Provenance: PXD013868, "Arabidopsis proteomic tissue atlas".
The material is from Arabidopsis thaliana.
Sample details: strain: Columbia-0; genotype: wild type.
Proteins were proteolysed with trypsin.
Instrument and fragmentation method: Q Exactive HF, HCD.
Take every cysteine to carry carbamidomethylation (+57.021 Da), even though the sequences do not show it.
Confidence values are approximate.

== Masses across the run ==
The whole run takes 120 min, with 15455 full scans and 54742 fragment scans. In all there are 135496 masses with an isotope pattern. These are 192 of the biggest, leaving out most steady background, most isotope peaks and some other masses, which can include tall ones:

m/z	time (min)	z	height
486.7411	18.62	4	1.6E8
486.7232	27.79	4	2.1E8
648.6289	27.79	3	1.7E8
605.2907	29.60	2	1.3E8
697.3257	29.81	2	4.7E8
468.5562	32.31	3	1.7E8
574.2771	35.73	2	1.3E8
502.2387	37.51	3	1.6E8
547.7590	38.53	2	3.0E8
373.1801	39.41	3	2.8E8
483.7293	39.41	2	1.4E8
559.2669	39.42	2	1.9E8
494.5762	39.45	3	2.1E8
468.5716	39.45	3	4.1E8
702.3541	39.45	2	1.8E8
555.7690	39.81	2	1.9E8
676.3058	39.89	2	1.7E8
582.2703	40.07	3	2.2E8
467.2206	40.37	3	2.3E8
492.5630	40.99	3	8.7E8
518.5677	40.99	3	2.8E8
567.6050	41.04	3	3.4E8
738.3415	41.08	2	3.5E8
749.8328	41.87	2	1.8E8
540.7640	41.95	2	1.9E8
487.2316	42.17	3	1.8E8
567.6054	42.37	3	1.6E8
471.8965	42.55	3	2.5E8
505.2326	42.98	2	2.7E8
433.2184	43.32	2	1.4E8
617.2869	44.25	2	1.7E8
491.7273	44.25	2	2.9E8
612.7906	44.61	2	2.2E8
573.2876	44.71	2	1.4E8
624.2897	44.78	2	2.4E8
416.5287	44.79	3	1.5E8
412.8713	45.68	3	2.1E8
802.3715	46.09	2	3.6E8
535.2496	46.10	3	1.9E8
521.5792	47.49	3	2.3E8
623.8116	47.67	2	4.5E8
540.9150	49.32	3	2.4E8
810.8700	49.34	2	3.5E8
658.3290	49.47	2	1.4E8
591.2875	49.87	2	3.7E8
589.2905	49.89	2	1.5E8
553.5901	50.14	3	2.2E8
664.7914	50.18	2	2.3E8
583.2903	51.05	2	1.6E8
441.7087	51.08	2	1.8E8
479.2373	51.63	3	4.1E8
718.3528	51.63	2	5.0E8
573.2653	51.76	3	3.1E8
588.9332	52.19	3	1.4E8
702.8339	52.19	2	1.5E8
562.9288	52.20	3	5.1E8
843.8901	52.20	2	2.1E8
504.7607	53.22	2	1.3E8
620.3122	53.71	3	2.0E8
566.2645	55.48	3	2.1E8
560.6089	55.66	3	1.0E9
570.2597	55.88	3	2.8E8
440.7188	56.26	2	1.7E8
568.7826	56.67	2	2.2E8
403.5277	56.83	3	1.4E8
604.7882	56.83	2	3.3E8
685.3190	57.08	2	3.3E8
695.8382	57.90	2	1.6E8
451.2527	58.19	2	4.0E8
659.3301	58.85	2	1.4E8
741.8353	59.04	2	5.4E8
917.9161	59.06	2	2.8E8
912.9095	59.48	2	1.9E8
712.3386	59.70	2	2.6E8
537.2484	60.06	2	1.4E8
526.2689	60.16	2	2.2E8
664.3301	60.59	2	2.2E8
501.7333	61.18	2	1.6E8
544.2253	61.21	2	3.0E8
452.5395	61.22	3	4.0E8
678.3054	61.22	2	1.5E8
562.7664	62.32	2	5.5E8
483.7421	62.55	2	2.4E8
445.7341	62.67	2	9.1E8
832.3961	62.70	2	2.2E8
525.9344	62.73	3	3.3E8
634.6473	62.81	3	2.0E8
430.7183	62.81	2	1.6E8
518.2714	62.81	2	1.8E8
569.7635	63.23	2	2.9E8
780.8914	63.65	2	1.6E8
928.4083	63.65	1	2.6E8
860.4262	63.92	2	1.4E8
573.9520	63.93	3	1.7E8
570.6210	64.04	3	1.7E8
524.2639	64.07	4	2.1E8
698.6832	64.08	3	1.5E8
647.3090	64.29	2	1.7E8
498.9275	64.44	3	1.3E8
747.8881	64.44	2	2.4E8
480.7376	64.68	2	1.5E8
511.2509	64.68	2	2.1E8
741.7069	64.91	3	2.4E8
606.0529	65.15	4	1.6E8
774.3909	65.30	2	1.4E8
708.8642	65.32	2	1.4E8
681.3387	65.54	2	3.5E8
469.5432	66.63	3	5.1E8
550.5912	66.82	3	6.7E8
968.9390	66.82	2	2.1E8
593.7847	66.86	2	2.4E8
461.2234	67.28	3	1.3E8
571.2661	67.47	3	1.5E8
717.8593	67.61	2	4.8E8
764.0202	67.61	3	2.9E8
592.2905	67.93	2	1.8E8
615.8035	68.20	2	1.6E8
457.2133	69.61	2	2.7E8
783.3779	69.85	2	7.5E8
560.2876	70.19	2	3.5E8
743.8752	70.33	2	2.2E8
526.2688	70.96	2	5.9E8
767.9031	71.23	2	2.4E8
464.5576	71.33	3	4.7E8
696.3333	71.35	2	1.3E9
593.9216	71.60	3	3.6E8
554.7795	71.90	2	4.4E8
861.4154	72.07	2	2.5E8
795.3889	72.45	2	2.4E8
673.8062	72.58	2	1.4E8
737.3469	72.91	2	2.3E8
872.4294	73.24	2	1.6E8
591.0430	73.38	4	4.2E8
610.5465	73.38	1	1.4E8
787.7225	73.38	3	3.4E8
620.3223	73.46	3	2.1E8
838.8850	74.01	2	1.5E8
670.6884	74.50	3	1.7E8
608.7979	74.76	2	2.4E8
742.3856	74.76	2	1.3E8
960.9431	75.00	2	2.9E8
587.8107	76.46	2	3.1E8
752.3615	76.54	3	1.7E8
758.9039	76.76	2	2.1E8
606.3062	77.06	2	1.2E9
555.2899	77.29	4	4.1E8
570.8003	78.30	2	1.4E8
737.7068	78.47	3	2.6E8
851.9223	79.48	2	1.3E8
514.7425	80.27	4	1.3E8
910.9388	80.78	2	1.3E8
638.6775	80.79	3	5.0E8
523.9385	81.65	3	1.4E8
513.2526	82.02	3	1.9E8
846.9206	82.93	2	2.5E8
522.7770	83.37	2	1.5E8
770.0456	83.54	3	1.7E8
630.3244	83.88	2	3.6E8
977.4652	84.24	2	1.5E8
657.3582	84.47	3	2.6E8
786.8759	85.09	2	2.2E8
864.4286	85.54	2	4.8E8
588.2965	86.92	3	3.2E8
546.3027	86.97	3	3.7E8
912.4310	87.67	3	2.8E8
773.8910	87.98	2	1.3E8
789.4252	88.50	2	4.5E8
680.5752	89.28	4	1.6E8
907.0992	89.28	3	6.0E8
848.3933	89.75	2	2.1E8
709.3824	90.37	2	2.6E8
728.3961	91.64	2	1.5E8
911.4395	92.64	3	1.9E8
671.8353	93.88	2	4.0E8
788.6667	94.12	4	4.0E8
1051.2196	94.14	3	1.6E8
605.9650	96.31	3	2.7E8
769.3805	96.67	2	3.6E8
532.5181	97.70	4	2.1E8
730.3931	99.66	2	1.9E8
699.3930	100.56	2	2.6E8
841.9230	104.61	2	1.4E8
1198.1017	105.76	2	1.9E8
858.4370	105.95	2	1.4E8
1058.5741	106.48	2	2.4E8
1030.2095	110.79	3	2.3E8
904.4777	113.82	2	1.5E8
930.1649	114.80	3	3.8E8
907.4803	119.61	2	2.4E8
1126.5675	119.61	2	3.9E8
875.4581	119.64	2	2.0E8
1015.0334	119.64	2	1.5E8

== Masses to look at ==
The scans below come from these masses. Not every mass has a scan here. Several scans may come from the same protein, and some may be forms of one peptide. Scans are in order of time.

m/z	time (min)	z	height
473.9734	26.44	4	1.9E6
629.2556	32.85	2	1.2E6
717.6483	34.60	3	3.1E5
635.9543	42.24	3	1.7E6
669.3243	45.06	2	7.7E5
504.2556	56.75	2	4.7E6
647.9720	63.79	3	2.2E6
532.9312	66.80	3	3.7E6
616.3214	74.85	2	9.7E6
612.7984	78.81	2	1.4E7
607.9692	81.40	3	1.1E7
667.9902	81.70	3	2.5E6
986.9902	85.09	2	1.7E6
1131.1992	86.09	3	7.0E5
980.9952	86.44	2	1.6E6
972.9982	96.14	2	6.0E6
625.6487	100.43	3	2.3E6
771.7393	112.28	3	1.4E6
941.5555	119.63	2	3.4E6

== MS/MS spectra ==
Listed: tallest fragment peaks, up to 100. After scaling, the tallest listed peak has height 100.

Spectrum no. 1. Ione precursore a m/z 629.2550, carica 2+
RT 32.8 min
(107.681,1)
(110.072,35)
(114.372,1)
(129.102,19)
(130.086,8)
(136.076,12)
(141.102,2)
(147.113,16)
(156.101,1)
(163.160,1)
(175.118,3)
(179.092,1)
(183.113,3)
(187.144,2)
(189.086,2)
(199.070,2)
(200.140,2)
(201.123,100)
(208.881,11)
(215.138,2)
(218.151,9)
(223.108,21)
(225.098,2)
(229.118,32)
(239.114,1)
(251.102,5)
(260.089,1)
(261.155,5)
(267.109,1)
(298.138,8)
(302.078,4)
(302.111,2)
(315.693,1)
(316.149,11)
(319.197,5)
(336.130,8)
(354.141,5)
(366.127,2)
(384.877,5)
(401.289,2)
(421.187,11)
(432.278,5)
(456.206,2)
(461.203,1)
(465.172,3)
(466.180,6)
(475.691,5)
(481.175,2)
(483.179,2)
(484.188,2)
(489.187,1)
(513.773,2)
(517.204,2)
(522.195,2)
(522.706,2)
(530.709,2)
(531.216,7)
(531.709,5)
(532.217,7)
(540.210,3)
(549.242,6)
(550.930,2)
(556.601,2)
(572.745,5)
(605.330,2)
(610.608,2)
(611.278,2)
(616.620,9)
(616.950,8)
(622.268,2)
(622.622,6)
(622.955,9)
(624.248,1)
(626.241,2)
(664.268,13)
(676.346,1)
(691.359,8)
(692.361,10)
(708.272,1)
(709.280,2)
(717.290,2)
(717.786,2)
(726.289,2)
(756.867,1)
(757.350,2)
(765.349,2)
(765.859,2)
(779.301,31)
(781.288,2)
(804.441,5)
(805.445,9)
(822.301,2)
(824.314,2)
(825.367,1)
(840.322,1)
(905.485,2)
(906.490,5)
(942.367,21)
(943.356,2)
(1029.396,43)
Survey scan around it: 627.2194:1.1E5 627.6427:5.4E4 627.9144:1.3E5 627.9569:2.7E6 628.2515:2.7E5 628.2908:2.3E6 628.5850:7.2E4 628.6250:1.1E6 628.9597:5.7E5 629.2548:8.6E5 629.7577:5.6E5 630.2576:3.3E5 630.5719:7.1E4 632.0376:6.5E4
Fragment ions:
147.113: y1
261.155: y2
421.187: y3
549.242: y4
664.268: y5
779.301: y6
942.367: y7
1029.396: y8
229.118: b2
316.149: b3
709.280: b6
129.102: y1-H2O
130.086: y1-NH3
532.217: y4-NH3
298.138: b3-H2O
461.203: b4-H2O
201.123: a2
223.108: internal SY-CO
251.102: internal SY
366.127: internal SYD
136.076: Imm-Y
Candidate sequences:
1) DLSYDDQCNK | 99%
Source protein: Beta carbonic anhydrase 4 (BCA4, Q94CE4)
Probably co-isolated: ESHEENNHTISGDLTAK (3+), giving y2 218.151, y3 319.197, b3 354.141, y7 691.359, y8 804.441

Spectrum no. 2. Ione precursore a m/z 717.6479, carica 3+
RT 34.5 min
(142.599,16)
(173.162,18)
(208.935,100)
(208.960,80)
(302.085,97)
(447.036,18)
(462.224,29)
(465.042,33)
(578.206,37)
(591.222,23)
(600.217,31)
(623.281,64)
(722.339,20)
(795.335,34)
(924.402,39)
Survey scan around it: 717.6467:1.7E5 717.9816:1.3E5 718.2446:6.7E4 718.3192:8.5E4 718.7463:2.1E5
Fragment ions:
623.281: y5
722.339: y6
924.402: y8
795.335: b7
Candidate sequences:
1) EGEVHNEPYTASDVSM[Oxidation]NQK | 60%
Source protein: Scar-like domain-containing protein WAVE 5 (WAVE5, Q5XPK0), if the peptide is right

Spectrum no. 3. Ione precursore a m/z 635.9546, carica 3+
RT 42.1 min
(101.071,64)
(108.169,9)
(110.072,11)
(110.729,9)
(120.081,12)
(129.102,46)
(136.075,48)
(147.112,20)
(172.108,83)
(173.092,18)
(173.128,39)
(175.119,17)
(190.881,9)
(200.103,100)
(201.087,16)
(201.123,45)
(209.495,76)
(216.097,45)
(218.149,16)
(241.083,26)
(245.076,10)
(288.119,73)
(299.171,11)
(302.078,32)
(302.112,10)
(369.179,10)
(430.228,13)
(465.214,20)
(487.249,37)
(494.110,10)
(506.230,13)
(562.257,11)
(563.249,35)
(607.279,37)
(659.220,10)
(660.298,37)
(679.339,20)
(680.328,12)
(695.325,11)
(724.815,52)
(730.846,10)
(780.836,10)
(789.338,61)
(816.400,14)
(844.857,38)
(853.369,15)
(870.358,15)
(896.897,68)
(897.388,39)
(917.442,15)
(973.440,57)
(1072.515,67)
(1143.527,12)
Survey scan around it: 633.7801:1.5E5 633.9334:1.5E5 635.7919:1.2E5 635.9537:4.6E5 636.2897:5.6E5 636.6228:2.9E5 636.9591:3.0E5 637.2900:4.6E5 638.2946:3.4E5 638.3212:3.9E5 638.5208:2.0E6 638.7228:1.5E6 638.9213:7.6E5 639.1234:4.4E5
Fragment ions:
147.112: y1
218.149: y2
465.214: y4
679.339: y6
816.400: y7
917.442: y8
660.298: y12^2
724.815: y13^2
853.369: y15^2
896.897: y16^2
201.123: b2
789.338: b7
844.857: b15^2
129.102: y1-H2O
780.836: y14-NH3^2
173.128: a2
101.071: Imm-Q
110.072: Imm-H
Candidate sequences:
1) ISQEESDEATHTLSCAK | 99%
Source protein: Scar-like domain-containing protein WAVE 5 (WAVE5, Q5XPK0)

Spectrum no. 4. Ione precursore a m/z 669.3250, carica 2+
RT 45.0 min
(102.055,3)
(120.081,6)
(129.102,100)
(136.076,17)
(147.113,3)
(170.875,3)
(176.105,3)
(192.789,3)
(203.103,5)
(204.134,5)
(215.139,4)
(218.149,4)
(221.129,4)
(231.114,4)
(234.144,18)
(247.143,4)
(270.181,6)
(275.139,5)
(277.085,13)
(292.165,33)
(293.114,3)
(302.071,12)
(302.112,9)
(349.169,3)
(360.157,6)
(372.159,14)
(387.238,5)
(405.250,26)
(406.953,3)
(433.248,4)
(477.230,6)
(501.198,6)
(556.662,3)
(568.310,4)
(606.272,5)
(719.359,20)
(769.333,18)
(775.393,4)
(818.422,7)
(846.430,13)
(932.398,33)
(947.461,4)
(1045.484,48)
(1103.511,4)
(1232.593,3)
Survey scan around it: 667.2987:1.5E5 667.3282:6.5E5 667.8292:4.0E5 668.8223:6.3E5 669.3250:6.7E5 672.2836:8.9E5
Fragment ions:
147.113: y1
234.144: y2
349.169: y3
477.230: y4
606.272: y5
769.333: y6
932.398: y7
1045.484: y8
292.165: b2
405.250: b3
568.310: b4
1103.511: b8
129.102: y1-H2O
275.139: b2-NH3
387.238: b3-H2O
293.114: internal YE
102.055: Imm-E
136.076: Imm-Y
Candidate sequences:
1) YKLYYEQDSK via the M+1 peak | 99%
Source protein: DNA N(6)-methyladenine demethylase ALKBH1A (ALKBH1A, Q9SA98)

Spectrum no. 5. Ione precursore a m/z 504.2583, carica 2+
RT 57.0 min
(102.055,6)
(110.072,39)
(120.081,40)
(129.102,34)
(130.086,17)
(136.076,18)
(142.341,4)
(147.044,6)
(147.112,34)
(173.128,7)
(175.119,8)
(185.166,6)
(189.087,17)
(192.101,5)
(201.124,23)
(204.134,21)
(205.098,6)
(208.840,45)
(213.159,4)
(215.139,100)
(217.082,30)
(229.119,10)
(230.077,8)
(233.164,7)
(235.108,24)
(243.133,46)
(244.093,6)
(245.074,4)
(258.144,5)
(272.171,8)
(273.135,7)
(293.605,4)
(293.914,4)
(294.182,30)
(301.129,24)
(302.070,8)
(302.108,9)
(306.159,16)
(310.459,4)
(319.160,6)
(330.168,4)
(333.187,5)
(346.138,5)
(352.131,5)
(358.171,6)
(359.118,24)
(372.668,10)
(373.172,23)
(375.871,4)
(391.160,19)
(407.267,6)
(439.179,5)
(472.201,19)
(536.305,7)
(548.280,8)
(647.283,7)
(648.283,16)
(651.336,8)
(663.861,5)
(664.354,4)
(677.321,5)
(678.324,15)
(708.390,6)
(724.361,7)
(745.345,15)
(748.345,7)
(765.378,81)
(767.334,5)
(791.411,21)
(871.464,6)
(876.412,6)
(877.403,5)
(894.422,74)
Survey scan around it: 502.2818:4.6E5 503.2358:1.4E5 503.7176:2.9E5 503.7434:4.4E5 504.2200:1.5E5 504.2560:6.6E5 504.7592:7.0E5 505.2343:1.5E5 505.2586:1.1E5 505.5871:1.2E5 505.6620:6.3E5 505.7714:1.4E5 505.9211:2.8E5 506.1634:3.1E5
Fragment ions:
147.112: y1
294.182: y2
407.267: y3
536.305: y4
651.336: y5
765.378: y6
894.422: y7
243.133: b2
472.201: b4
129.102: y1-H2O
130.086: y1-NH3
748.345: y6-NH3
876.412: y7-H2O
877.403: y7-NH3
215.139: a2
230.077: internal ND
244.093: internal EN
359.118: internal END
102.055: Imm-E
120.081: Imm-F
Candidate sequences:
1) IENDELFK | 99%
Source protein: Calcium-dependent protein kinase 10 (CPK10, Q9M9V8)

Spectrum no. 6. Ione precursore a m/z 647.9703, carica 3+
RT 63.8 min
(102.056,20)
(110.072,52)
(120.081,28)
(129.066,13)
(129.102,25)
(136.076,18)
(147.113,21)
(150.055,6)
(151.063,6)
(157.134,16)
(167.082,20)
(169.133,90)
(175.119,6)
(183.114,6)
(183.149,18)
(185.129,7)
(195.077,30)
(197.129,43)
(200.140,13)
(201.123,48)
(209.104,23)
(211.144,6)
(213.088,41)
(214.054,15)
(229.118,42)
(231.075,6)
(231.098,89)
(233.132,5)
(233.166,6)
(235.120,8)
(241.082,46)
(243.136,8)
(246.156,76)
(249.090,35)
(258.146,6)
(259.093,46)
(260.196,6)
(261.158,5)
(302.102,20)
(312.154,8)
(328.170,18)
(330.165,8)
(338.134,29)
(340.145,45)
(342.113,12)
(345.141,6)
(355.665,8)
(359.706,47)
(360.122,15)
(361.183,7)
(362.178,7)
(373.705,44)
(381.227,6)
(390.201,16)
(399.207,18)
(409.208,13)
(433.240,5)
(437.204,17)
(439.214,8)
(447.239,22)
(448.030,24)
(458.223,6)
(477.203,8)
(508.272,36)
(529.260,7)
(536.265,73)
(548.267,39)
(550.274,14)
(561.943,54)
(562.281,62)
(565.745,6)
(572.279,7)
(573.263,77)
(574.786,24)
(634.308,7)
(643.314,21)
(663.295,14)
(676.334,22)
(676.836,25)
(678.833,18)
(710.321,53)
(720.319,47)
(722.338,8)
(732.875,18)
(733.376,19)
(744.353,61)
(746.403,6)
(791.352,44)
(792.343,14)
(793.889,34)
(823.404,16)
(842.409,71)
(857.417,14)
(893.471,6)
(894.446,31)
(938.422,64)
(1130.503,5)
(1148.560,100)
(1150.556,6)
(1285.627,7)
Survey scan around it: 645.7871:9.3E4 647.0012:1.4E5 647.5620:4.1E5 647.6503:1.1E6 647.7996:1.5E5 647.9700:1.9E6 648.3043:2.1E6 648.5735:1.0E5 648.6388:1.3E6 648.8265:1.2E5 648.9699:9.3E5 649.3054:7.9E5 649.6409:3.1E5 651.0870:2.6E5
Fragment ions:
147.113: y1
390.201: y3
548.267: y5
663.295: y6
720.319: y7
791.352: y8
938.422: y9
1148.560: y11
574.786: y11^2
1285.627: y12
643.314: y12^2
678.833: y13^2
744.353: y14^2
793.889: y15^2
842.409: y16^2
561.943: y16^3
259.093: b2
129.102: y1-H2O
258.146: y2-H2O
634.308: y12-H2O^2
241.082: b2-H2O
338.134: b3-H2O
437.204: b4-H2O
102.056: a1
231.098: a2
328.170: internal PVM
340.145: internal MAH
399.207: internal PVMA
439.214: internal VMAH
536.265: internal PVMAH
110.072: Imm-H
120.081: Imm-F
562.281: y16^3 iso1
Candidate sequences:
1) EEPVMAHPLFAGDSANEK | 99%
Source protein: Scar-like domain-containing protein WAVE 5 (WAVE5, Q5XPK0)
Probably co-isolated: VETM[Oxidation]LGDTAIAIHPDDAR (3+), giving y1 175.119, b2 229.118, y2 246.156, b3 330.165, y3 361.183, b4 477.203, y5 573.263, y6 710.321, y7 823.404, y8 894.446

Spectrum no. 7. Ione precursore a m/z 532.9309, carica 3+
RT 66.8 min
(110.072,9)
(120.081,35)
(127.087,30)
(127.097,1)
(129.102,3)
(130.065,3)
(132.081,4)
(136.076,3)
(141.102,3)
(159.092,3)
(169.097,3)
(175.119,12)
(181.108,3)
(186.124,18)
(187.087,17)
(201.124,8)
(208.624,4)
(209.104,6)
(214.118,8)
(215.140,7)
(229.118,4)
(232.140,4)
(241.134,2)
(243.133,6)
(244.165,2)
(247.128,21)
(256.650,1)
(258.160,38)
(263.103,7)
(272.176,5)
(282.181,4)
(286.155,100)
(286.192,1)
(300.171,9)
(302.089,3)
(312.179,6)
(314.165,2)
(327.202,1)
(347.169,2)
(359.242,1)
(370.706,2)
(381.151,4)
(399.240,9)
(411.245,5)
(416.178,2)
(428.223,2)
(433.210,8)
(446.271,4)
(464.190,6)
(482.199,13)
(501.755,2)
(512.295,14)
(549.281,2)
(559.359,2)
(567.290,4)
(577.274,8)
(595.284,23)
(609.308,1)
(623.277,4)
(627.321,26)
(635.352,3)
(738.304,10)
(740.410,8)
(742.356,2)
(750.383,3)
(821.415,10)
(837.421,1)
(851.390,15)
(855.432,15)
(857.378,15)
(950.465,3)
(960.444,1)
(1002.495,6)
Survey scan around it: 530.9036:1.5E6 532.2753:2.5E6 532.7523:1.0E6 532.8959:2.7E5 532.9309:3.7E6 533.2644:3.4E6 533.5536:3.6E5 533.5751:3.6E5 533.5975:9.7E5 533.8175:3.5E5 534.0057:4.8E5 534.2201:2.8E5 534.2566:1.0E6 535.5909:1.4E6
Fragment ions:
175.119: y1
312.179: y2
411.245: y3
512.295: y4
256.650: y4^2
627.321: y5
314.165: y5^2
740.410: y6
370.706: y6^2
855.432: y7
428.223: y7^2
1002.495: y8
501.755: y8^2
209.104: b2
381.151: b4
482.199: b5
595.284: b6
742.356: b7
857.378: b8
609.308: y5-H2O
837.421: y7-H2O
464.190: b5-H2O
577.274: b6-H2O
181.108: a2
567.290: a6
110.072: Imm-H
120.081: Imm-F
Candidate sequences:
1) HAGDTLFDIDTVHR | 99%
Source protein: BTB/POZ domain-containing protein At5g48800 (At5g48800, Q9FKB6)
Probably co-isolated: NVIDEFDGR (2+), giving b2 214.118, y2 232.140, b3 327.202, y3 347.169, y5 623.277, y6 738.304, y7 851.390

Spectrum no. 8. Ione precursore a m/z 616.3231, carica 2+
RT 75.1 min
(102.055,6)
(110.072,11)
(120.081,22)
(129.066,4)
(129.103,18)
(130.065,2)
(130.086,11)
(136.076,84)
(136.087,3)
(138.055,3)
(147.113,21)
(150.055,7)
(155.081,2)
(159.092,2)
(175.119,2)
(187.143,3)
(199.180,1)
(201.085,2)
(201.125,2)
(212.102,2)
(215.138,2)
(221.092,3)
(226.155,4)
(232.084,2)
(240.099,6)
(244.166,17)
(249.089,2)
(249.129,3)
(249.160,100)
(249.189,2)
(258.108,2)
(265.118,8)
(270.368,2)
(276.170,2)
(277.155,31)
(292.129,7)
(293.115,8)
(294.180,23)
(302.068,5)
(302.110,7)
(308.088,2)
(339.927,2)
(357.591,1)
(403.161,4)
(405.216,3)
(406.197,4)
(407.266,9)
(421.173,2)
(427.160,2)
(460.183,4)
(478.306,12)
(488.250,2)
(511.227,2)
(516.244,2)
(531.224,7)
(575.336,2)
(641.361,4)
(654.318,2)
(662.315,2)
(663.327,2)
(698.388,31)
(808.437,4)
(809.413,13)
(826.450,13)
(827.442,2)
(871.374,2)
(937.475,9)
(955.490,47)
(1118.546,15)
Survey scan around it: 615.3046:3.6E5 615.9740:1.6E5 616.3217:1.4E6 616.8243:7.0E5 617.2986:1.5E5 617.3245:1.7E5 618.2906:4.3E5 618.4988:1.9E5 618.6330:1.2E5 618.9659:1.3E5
Fragment ions:
147.113: y1
294.180: y2
407.266: y3
478.306: y4
641.361: y5
698.388: y6
826.450: y7
955.490: y8
1118.546: y9
277.155: b2
406.197: b3
129.103: y1-H2O
130.086: y1-NH3
276.170: y2-H2O
809.413: y7-NH3
405.216: y7-NH3^2
937.475: y8-H2O
516.244: b4-H2O
249.160: a2
221.092: internal GY
240.099: internal EQ-H2O
258.108: internal EQ
265.118: internal YE-CO
292.129: internal GYA
293.115: internal YE
403.161: internal YEQ-H2O
421.173: internal YEQ
102.055: Imm-E
120.081: Imm-F
136.076: Imm-Y
Candidate sequences:
1) LYEQGYAIFK | 99%
Source protein: Small ribosomal subunit protein mL103 (rPPR7) (At4g36680, Q9M065)

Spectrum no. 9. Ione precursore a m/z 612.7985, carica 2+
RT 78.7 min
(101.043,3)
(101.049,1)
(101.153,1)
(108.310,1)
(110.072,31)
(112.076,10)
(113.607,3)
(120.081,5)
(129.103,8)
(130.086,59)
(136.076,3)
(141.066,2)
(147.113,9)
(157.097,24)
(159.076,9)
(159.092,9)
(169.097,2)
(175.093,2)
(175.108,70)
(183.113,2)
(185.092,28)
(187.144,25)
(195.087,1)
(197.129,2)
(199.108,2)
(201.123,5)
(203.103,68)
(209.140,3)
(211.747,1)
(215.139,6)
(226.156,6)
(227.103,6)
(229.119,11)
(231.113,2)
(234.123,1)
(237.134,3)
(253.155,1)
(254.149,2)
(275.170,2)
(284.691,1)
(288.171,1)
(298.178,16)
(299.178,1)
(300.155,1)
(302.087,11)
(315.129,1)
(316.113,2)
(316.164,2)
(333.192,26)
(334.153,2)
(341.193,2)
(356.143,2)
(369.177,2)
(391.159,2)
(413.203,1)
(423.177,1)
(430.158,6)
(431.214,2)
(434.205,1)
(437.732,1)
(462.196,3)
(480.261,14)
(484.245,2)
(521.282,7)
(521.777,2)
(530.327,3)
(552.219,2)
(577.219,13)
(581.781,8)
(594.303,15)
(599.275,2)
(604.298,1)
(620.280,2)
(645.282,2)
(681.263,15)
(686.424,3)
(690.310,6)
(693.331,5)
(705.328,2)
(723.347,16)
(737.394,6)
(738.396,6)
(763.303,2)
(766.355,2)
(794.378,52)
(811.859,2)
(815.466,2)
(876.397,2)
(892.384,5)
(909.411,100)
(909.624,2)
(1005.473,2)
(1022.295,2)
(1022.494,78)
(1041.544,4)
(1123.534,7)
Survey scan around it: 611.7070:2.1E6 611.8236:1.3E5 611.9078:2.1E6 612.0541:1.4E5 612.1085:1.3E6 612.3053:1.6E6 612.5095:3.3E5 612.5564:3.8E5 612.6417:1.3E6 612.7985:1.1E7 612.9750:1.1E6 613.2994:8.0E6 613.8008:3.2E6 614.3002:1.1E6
Fragment ions:
147.113: y1
333.192: y2
480.261: y3
594.303: y4
723.347: y5
794.378: y6
909.411: y7
1022.494: y8
1123.534: y9
203.103: b2
431.214: b4
129.103: y1-H2O
130.086: y1-NH3
316.164: y2-NH3
892.384: y7-NH3
1005.473: y8-NH3
185.092: b2-H2O
298.178: b3-H2O
413.203: b4-H2O
484.245: b5-H2O
175.108: a2
187.144: internal TI-CO
197.129: internal TI-H2O
201.123: internal ID-CO
215.139: internal TI
229.119: internal ID
300.155: internal IDA
315.129: internal AEN
316.113: internal DAE
334.153: internal FW
391.159: internal ENF
430.158: internal DAEN
462.196: internal AENF
120.081: Imm-F
159.092: Imm-W
Candidate sequences:
1) TTIDAENFWK | 99%
Source protein: Berberine bridge enzyme-like 10 (At1g30720, Q9SA87)
Probably co-isolated: HGPMEEIPEEGVAALAGK (3+), giving b2 195.087, y3 275.170, y6 530.327, b6 681.263, y8 686.424, y9 815.466

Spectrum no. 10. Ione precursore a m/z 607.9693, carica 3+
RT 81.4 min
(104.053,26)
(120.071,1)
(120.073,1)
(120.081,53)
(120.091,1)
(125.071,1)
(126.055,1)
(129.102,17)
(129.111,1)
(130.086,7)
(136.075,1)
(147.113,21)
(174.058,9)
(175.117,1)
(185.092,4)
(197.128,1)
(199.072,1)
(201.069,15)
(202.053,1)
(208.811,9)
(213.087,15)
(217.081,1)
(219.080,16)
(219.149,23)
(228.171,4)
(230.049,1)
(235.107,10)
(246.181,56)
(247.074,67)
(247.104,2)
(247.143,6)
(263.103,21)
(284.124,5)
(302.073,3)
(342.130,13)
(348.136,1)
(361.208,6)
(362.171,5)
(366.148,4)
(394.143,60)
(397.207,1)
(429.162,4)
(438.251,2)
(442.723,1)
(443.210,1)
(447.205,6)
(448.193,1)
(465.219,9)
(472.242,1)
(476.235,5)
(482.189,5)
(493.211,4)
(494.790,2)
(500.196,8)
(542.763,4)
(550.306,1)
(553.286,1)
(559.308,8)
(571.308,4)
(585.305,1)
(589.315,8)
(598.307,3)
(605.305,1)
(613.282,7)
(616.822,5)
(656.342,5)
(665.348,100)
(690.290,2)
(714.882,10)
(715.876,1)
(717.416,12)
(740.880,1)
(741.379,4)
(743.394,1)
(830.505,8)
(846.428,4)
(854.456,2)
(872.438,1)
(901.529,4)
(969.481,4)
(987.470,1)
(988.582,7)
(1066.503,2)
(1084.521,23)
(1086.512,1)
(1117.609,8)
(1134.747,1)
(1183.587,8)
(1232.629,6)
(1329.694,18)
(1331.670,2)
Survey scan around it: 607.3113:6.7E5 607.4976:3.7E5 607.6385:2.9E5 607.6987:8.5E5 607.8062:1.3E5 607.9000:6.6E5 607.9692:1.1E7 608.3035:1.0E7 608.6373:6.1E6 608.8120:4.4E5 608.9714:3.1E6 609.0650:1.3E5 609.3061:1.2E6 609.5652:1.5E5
Fragment ions:
147.113: y1
246.181: y2
361.208: y3
476.235: y4
589.315: y5
717.416: y6
830.505: y7
901.529: y8
494.790: y9^2
1117.609: y10
559.308: y10^2
1232.629: y11
616.822: y11^2
1329.694: y12
665.348: y12^2
714.882: y13^2
247.074: b2
394.143: b3
493.211: b4
129.102: y1-H2O
130.086: y1-NH3
228.171: y2-H2O
571.308: y5-H2O
550.306: y10-H2O^2
656.342: y12-H2O^2
219.080: a2
366.148: a3
465.219: a4
185.092: internal PD-CO
197.128: internal VP
199.072: internal ES-H2O
213.087: internal PD
217.081: internal ES
219.149: internal FV-CO
235.107: internal DF-CO
247.143: internal FV
263.103: internal DF
342.130: internal PDE
362.171: internal DFV
429.162: internal PDES
472.242: internal KIDD
500.196: internal PDESA
613.282: internal PDESAI
104.053: Imm-M
120.081: Imm-F
Candidate sequences:
1) MDFVPDESAIKIDDVK | 99%
Source protein: Small ribosomal subunit protein eS17x (RPS17C, Q9SQZ1)

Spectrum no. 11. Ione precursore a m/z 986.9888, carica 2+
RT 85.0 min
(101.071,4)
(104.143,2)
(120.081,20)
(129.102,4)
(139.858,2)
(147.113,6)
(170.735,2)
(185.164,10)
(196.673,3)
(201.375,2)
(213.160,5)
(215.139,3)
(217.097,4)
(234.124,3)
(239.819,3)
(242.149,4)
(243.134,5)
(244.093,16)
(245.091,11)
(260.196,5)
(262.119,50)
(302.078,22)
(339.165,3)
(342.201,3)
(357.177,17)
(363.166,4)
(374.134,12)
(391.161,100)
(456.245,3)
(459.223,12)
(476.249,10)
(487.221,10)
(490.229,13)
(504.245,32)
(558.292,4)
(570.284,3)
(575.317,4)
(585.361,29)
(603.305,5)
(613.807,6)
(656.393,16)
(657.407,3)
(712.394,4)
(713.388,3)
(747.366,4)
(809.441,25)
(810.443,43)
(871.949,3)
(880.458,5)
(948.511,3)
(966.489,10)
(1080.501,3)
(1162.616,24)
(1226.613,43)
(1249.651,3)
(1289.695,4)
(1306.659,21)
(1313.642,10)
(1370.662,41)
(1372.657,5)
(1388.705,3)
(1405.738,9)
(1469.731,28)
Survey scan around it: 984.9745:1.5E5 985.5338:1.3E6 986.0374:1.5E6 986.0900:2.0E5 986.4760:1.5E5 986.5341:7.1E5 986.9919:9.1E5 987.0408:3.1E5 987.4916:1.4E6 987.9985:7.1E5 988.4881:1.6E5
Fragment ions:
147.113: y1
260.196: y2
585.361: y5
656.393: y6
966.489: y8
1226.613: y10
613.807: y10^2
1313.642: y11
1370.662: y12
1469.731: y13
262.119: b2
391.161: b3
504.245: b4
603.305: b5
747.366: b7
129.102: y1-H2O
1162.616: y10-CH4SO
1249.651: y11-CH4SO
1306.659: y12-CH4SO
1405.738: y13-CH4SO
245.091: b2-NH3
374.134: b3-NH3
487.221: b4-NH3
234.124: a2
363.166: a3
476.249: a4
575.317: a5
185.164: internal IV-CO
213.160: internal IV
215.139: internal EI-CO
243.134: internal EI
244.093: internal NE
339.165: internal NEI-H2O
342.201: internal EIV
357.177: internal NEI
456.245: internal NEIV
120.081: Imm-F
Candidate sequences:
1) FNEIVGSPYYM[Oxidation]APEVLK | 99%
Source protein: Calcium-dependent protein kinase 32 (CPK32, Q6NLQ6)

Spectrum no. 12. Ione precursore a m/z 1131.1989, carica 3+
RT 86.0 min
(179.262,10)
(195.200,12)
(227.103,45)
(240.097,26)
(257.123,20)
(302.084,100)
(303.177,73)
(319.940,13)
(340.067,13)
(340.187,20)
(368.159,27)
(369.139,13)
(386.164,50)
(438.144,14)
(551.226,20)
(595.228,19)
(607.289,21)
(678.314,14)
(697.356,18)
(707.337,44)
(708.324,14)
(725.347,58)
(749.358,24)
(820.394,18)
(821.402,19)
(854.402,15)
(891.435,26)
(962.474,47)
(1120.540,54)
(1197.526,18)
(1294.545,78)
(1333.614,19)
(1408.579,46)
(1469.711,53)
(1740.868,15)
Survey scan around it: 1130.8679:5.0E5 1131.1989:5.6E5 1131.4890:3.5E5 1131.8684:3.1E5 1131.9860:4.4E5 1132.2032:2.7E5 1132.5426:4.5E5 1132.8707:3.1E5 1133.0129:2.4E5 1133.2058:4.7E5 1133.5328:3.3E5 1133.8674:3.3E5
Fragment ions:
607.289: y6
678.314: y7
749.358: y8
820.394: y9
891.435: y10
962.474: y11
1120.540: y13
1469.711: y16
1333.614: y28^2
257.123: b2
386.164: b3
725.347: b6
240.097: b2-NH3
368.159: b3-H2O
369.139: b3-NH3
595.228: b5-NH3
707.337: b6-H2O
708.324: b6-NH3
227.103: internal EP
340.187: internal PEI
821.402: y9 iso1
Candidate sequences:
1) QQEPEIPGDKEAVDN[Deamidated]GNVYSVSAAAAAAMTGNGK via the M+1 peak | 70%
2) QQEPEIPGDKEAVDNGN[Deamidated]VYSVSAAAAAAMTGNGK via the M+1 peak | 15%
Source protein: Probable inactive receptor kinase At1g48480 (RKL1, Q9LP77)

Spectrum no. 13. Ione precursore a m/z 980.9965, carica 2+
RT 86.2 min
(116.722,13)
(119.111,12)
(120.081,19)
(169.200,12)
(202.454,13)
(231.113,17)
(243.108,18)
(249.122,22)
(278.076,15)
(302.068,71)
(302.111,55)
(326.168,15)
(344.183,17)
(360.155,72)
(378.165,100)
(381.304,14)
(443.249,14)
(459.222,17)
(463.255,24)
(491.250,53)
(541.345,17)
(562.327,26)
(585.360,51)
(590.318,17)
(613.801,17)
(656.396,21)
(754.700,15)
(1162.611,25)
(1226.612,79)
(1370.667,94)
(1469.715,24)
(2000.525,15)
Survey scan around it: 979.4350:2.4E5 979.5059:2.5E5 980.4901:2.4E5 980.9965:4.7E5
Fragment ions:
585.360: y5
656.396: y6
1226.612: y10
613.801: y10^2
1370.667: y12
249.122: b2
378.165: b3
491.250: b4
590.318: b5
1162.611: y10-CH4SO
231.113: b2-H2O
360.155: b3-H2O
463.255: a4
562.327: a5
326.168: internal PEV
344.183: internal TEI
443.249: internal TEIV
120.081: Imm-F
Candidate sequences:
1) FTEIVGSPYYM[Oxidation]APEVLK via the M+1 peak | 90%
Source protein: Calcium-dependent protein kinase 10 (CPK10, Q9M9V8) (or a close relative)

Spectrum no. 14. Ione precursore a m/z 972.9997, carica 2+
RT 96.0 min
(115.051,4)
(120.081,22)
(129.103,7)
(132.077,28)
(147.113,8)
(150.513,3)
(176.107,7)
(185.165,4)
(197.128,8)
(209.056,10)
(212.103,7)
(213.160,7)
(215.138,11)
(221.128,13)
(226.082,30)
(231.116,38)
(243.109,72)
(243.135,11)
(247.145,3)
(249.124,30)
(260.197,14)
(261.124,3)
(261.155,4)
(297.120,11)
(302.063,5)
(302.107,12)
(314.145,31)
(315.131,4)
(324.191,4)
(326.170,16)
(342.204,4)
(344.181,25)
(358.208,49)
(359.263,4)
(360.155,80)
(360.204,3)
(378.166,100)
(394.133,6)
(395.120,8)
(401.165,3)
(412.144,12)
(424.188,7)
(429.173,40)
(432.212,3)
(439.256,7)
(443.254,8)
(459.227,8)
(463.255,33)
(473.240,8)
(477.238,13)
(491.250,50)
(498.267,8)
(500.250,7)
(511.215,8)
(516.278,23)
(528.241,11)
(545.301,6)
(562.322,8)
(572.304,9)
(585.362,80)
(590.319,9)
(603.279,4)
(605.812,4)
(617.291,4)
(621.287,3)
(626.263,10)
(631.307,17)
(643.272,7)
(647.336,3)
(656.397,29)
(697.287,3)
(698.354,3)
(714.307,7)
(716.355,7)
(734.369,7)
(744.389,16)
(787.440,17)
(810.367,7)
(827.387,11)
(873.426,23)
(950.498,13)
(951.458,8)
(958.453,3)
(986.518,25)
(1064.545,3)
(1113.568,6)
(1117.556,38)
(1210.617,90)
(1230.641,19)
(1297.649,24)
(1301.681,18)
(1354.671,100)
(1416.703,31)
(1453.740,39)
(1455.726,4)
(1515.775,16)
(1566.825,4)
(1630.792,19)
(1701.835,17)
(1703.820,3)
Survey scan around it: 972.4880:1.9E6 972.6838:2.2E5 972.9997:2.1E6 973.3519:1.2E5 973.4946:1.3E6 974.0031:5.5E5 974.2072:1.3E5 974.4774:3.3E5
Fragment ions:
147.113: y1
260.197: y2
359.263: y3
585.362: y5
656.397: y6
787.440: y7
950.498: y8
1113.568: y9
1210.617: y10
605.812: y10^2
1297.649: y11
1354.671: y12
1453.740: y13
1566.825: y14
249.124: b2
378.166: b3
491.250: b4
590.319: b5
647.336: b6
734.369: b7
129.103: y1-H2O
231.116: b2-H2O
360.155: b3-H2O
473.240: b4-H2O
572.304: b5-H2O
716.355: b7-H2O
221.128: a2
463.255: a4
562.322: a5
185.165: internal IV-CO
213.160: internal IV
215.138: internal EI-CO
243.135: internal EI
261.124: internal PY
324.191: internal EIV-H2O
326.170: internal PEV
342.204: internal EIV
344.181: internal TEI
424.188: internal PYY
439.256: internal PEVL
443.254: internal TEIV
511.215: internal SPYY
626.263: internal PYYMA
120.081: Imm-F
Candidate sequences:
1) FTEIVGSPYYMAPEVLK via the M+1 peak | 99%
Source protein: Calcium-dependent protein kinase 10 (CPK10, Q9M9V8) (or a close relative)

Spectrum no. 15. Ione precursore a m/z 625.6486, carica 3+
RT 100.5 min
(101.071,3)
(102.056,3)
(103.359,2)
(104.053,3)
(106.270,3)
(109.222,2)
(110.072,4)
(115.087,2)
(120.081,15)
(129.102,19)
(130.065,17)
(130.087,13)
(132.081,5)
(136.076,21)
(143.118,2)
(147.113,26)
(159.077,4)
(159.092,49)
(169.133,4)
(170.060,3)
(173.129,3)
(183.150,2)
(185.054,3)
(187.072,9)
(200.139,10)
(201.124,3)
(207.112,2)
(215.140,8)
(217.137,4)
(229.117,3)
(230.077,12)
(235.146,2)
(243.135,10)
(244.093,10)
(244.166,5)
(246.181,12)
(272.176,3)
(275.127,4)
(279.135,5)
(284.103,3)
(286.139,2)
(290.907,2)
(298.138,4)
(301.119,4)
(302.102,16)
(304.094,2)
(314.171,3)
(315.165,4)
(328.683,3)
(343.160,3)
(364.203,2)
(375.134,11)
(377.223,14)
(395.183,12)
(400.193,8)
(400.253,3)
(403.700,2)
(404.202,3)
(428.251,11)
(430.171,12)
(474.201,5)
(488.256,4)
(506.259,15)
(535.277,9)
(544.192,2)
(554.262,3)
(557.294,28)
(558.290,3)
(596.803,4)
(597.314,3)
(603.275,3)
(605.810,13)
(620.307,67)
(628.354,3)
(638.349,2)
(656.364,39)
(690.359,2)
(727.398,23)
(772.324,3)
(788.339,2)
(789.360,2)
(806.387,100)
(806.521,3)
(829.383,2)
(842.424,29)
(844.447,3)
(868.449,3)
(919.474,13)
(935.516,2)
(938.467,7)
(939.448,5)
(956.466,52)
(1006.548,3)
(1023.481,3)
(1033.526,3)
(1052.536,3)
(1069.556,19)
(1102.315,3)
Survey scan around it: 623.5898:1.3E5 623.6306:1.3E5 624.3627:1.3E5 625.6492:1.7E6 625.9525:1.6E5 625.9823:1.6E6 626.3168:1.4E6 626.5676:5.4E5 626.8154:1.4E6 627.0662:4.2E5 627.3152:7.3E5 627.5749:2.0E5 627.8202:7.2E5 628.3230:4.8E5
Fragment ions:
147.113: y1
246.181: y2
377.223: y3
506.259: y4
620.307: y5
806.387: y6
403.700: y6^2
919.474: y7
1033.526: y8
315.165: b3
428.251: b4
557.294: b5
656.364: b6
328.683: b6^2
727.398: b7
364.203: b7^2
842.424: b8
956.466: b9
1069.556: b10
535.277: b10^2
129.102: y1-H2O
130.087: y1-NH3
488.256: y4-H2O
603.275: y5-NH3
789.360: y6-NH3
395.183: y6-NH3^2
298.138: b3-NH3
638.349: b6-H2O
938.467: b9-H2O
939.448: b9-NH3
1052.536: b10-NH3
400.253: a4
159.077: internal GE-CO
187.072: internal GE
201.124: internal EV-CO
215.140: internal EL-CO
229.117: internal EV
230.077: internal DN
243.135: internal EL
244.093: internal NE
286.139: internal VAD
343.160: internal DNL
375.134: internal NEM
430.171: internal WNE
474.201: internal NEMV
102.056: Imm-E
104.053: Imm-M
159.092: Imm-W
Candidate sequences:
1) KGELEVADNLWNEMVK | 99%
Source protein: Small ribosomal subunit protein mL103 (rPPR7) (At4g36680, Q9M065)

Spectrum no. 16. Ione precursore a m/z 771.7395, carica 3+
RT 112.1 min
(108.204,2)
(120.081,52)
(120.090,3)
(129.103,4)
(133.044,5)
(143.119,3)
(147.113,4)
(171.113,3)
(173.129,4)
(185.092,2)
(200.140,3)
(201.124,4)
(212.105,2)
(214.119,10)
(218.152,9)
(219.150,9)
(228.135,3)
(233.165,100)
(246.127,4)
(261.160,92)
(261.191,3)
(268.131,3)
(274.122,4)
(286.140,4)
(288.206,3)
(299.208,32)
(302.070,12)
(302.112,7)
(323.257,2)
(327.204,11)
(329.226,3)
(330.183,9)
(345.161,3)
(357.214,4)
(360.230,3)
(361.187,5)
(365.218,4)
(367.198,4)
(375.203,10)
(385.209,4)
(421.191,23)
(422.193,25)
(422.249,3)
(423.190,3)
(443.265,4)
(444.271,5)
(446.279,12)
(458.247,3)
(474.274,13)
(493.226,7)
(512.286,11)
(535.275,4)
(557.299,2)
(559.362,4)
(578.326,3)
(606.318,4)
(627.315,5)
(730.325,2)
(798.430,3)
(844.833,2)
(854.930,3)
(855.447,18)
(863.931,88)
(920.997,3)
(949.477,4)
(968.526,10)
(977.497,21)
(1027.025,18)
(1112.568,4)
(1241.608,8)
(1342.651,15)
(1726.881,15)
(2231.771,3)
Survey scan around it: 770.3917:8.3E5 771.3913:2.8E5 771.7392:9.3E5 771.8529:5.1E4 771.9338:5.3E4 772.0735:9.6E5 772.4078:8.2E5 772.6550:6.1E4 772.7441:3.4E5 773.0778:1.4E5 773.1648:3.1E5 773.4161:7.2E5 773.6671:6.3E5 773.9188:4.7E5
Fragment ions:
147.113: y1
218.152: y2
365.218: y3
512.286: y4
627.315: y5
1112.568: y9
1241.608: y10
1342.651: y11
1726.881: y15
863.931: y15^2
977.497: y18^2
1027.025: y19^2
261.160: b2
360.230: b3
474.274: b5
129.103: y1-H2O
200.140: y2-H2O
201.124: y2-NH3
854.930: y15-H2O^2
233.165: a2
446.279: a5
143.119: internal GI-CO
171.113: internal GI
185.092: internal PS
214.119: internal VGG
228.135: internal GGI
268.131: internal PST-H2O
286.140: internal PST
327.204: internal VGGI
357.214: internal LKD
361.187: internal FVGG
385.209: internal PSTV
120.081: Imm-F
Candidate sequences:
1) IFVGGIPSTVTEDELKDFFAK | 99%
Source protein: RRM domain-containing protein (AXX17_At3g13400, A0A178VK17)

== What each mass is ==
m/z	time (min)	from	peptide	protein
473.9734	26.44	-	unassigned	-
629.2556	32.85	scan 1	DLSYDDQCNK	BCA4
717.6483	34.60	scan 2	EGEVHNEPYTASDVSM[Oxidation]NQK (uncertain)	WAVE5, if the peptide is right
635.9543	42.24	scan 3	ISQEESDEATHTLSCAK	WAVE5
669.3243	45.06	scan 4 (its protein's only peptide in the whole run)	YKLYYEQDSK via the M+1 peak	ALKBH1A (rests on one peptide)
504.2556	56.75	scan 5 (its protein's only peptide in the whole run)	IENDELFK	CPK10 (rests on one peptide)
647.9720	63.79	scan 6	EEPVMAHPLFAGDSANEK	WAVE5
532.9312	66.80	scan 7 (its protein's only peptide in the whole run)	HAGDTLFDIDTVHR	At5g48800 (rests on one peptide)
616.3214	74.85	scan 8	LYEQGYAIFK	At4g36680
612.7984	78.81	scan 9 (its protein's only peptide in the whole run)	TTIDAENFWK	At1g30720 (rests on one peptide)
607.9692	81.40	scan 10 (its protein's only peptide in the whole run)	MDFVPDESAIKIDDVK	RPS17C (rests on one peptide)
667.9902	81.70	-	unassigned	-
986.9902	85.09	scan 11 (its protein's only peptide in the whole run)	FNEIVGSPYYM[Oxidation]APEVLK	CPK32 (rests on one peptide)
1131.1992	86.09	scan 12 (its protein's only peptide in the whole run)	QQEPEIPGDKEAVDN[Deamidated]GNVYSVSAAAAAAMTGNGK via the M+1 peak (uncertain)	RKL1 (rests on one peptide)
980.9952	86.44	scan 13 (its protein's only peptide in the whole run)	FTEIVGSPYYM[Oxidation]APEVLK via the M+1 peak	CPK10 (or a close relative) (rests on one peptide)
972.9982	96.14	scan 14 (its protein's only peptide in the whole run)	FTEIVGSPYYMAPEVLK via the M+1 peak	CPK10 (or a close relative) (rests on one peptide)
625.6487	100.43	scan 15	KGELEVADNLWNEMVK	At4g36680
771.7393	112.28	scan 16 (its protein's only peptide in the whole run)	IFVGGIPSTVTEDELKDFFAK	RRM domain-containing protein (A0A178VK17) (rests on one peptide)
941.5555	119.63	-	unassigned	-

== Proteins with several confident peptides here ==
- Scans 3 and 6: 2 peptides of Scar-like domain-containing protein WAVE 5 (WAVE5, Q5XPK0). These scans cover residues 571-588 and 1079-1095 of its 2028 residues. Scan 2 may belong here too.
- Scans 5, 13 and 14: 2 peptides of Calcium-dependent protein kinase 10 (CPK10, Q9M9V8). These scans cover residues 221-237 and 435-442 of its 545 residues. 1 of the peptides could also come from a close relative.
- Scans 8 and 15: 2 peptides of Small ribosomal subunit protein mL103 (rPPR7) (At4g36680, Q9M065). These scans cover residues 222-237 and 328-337 of its 412 residues.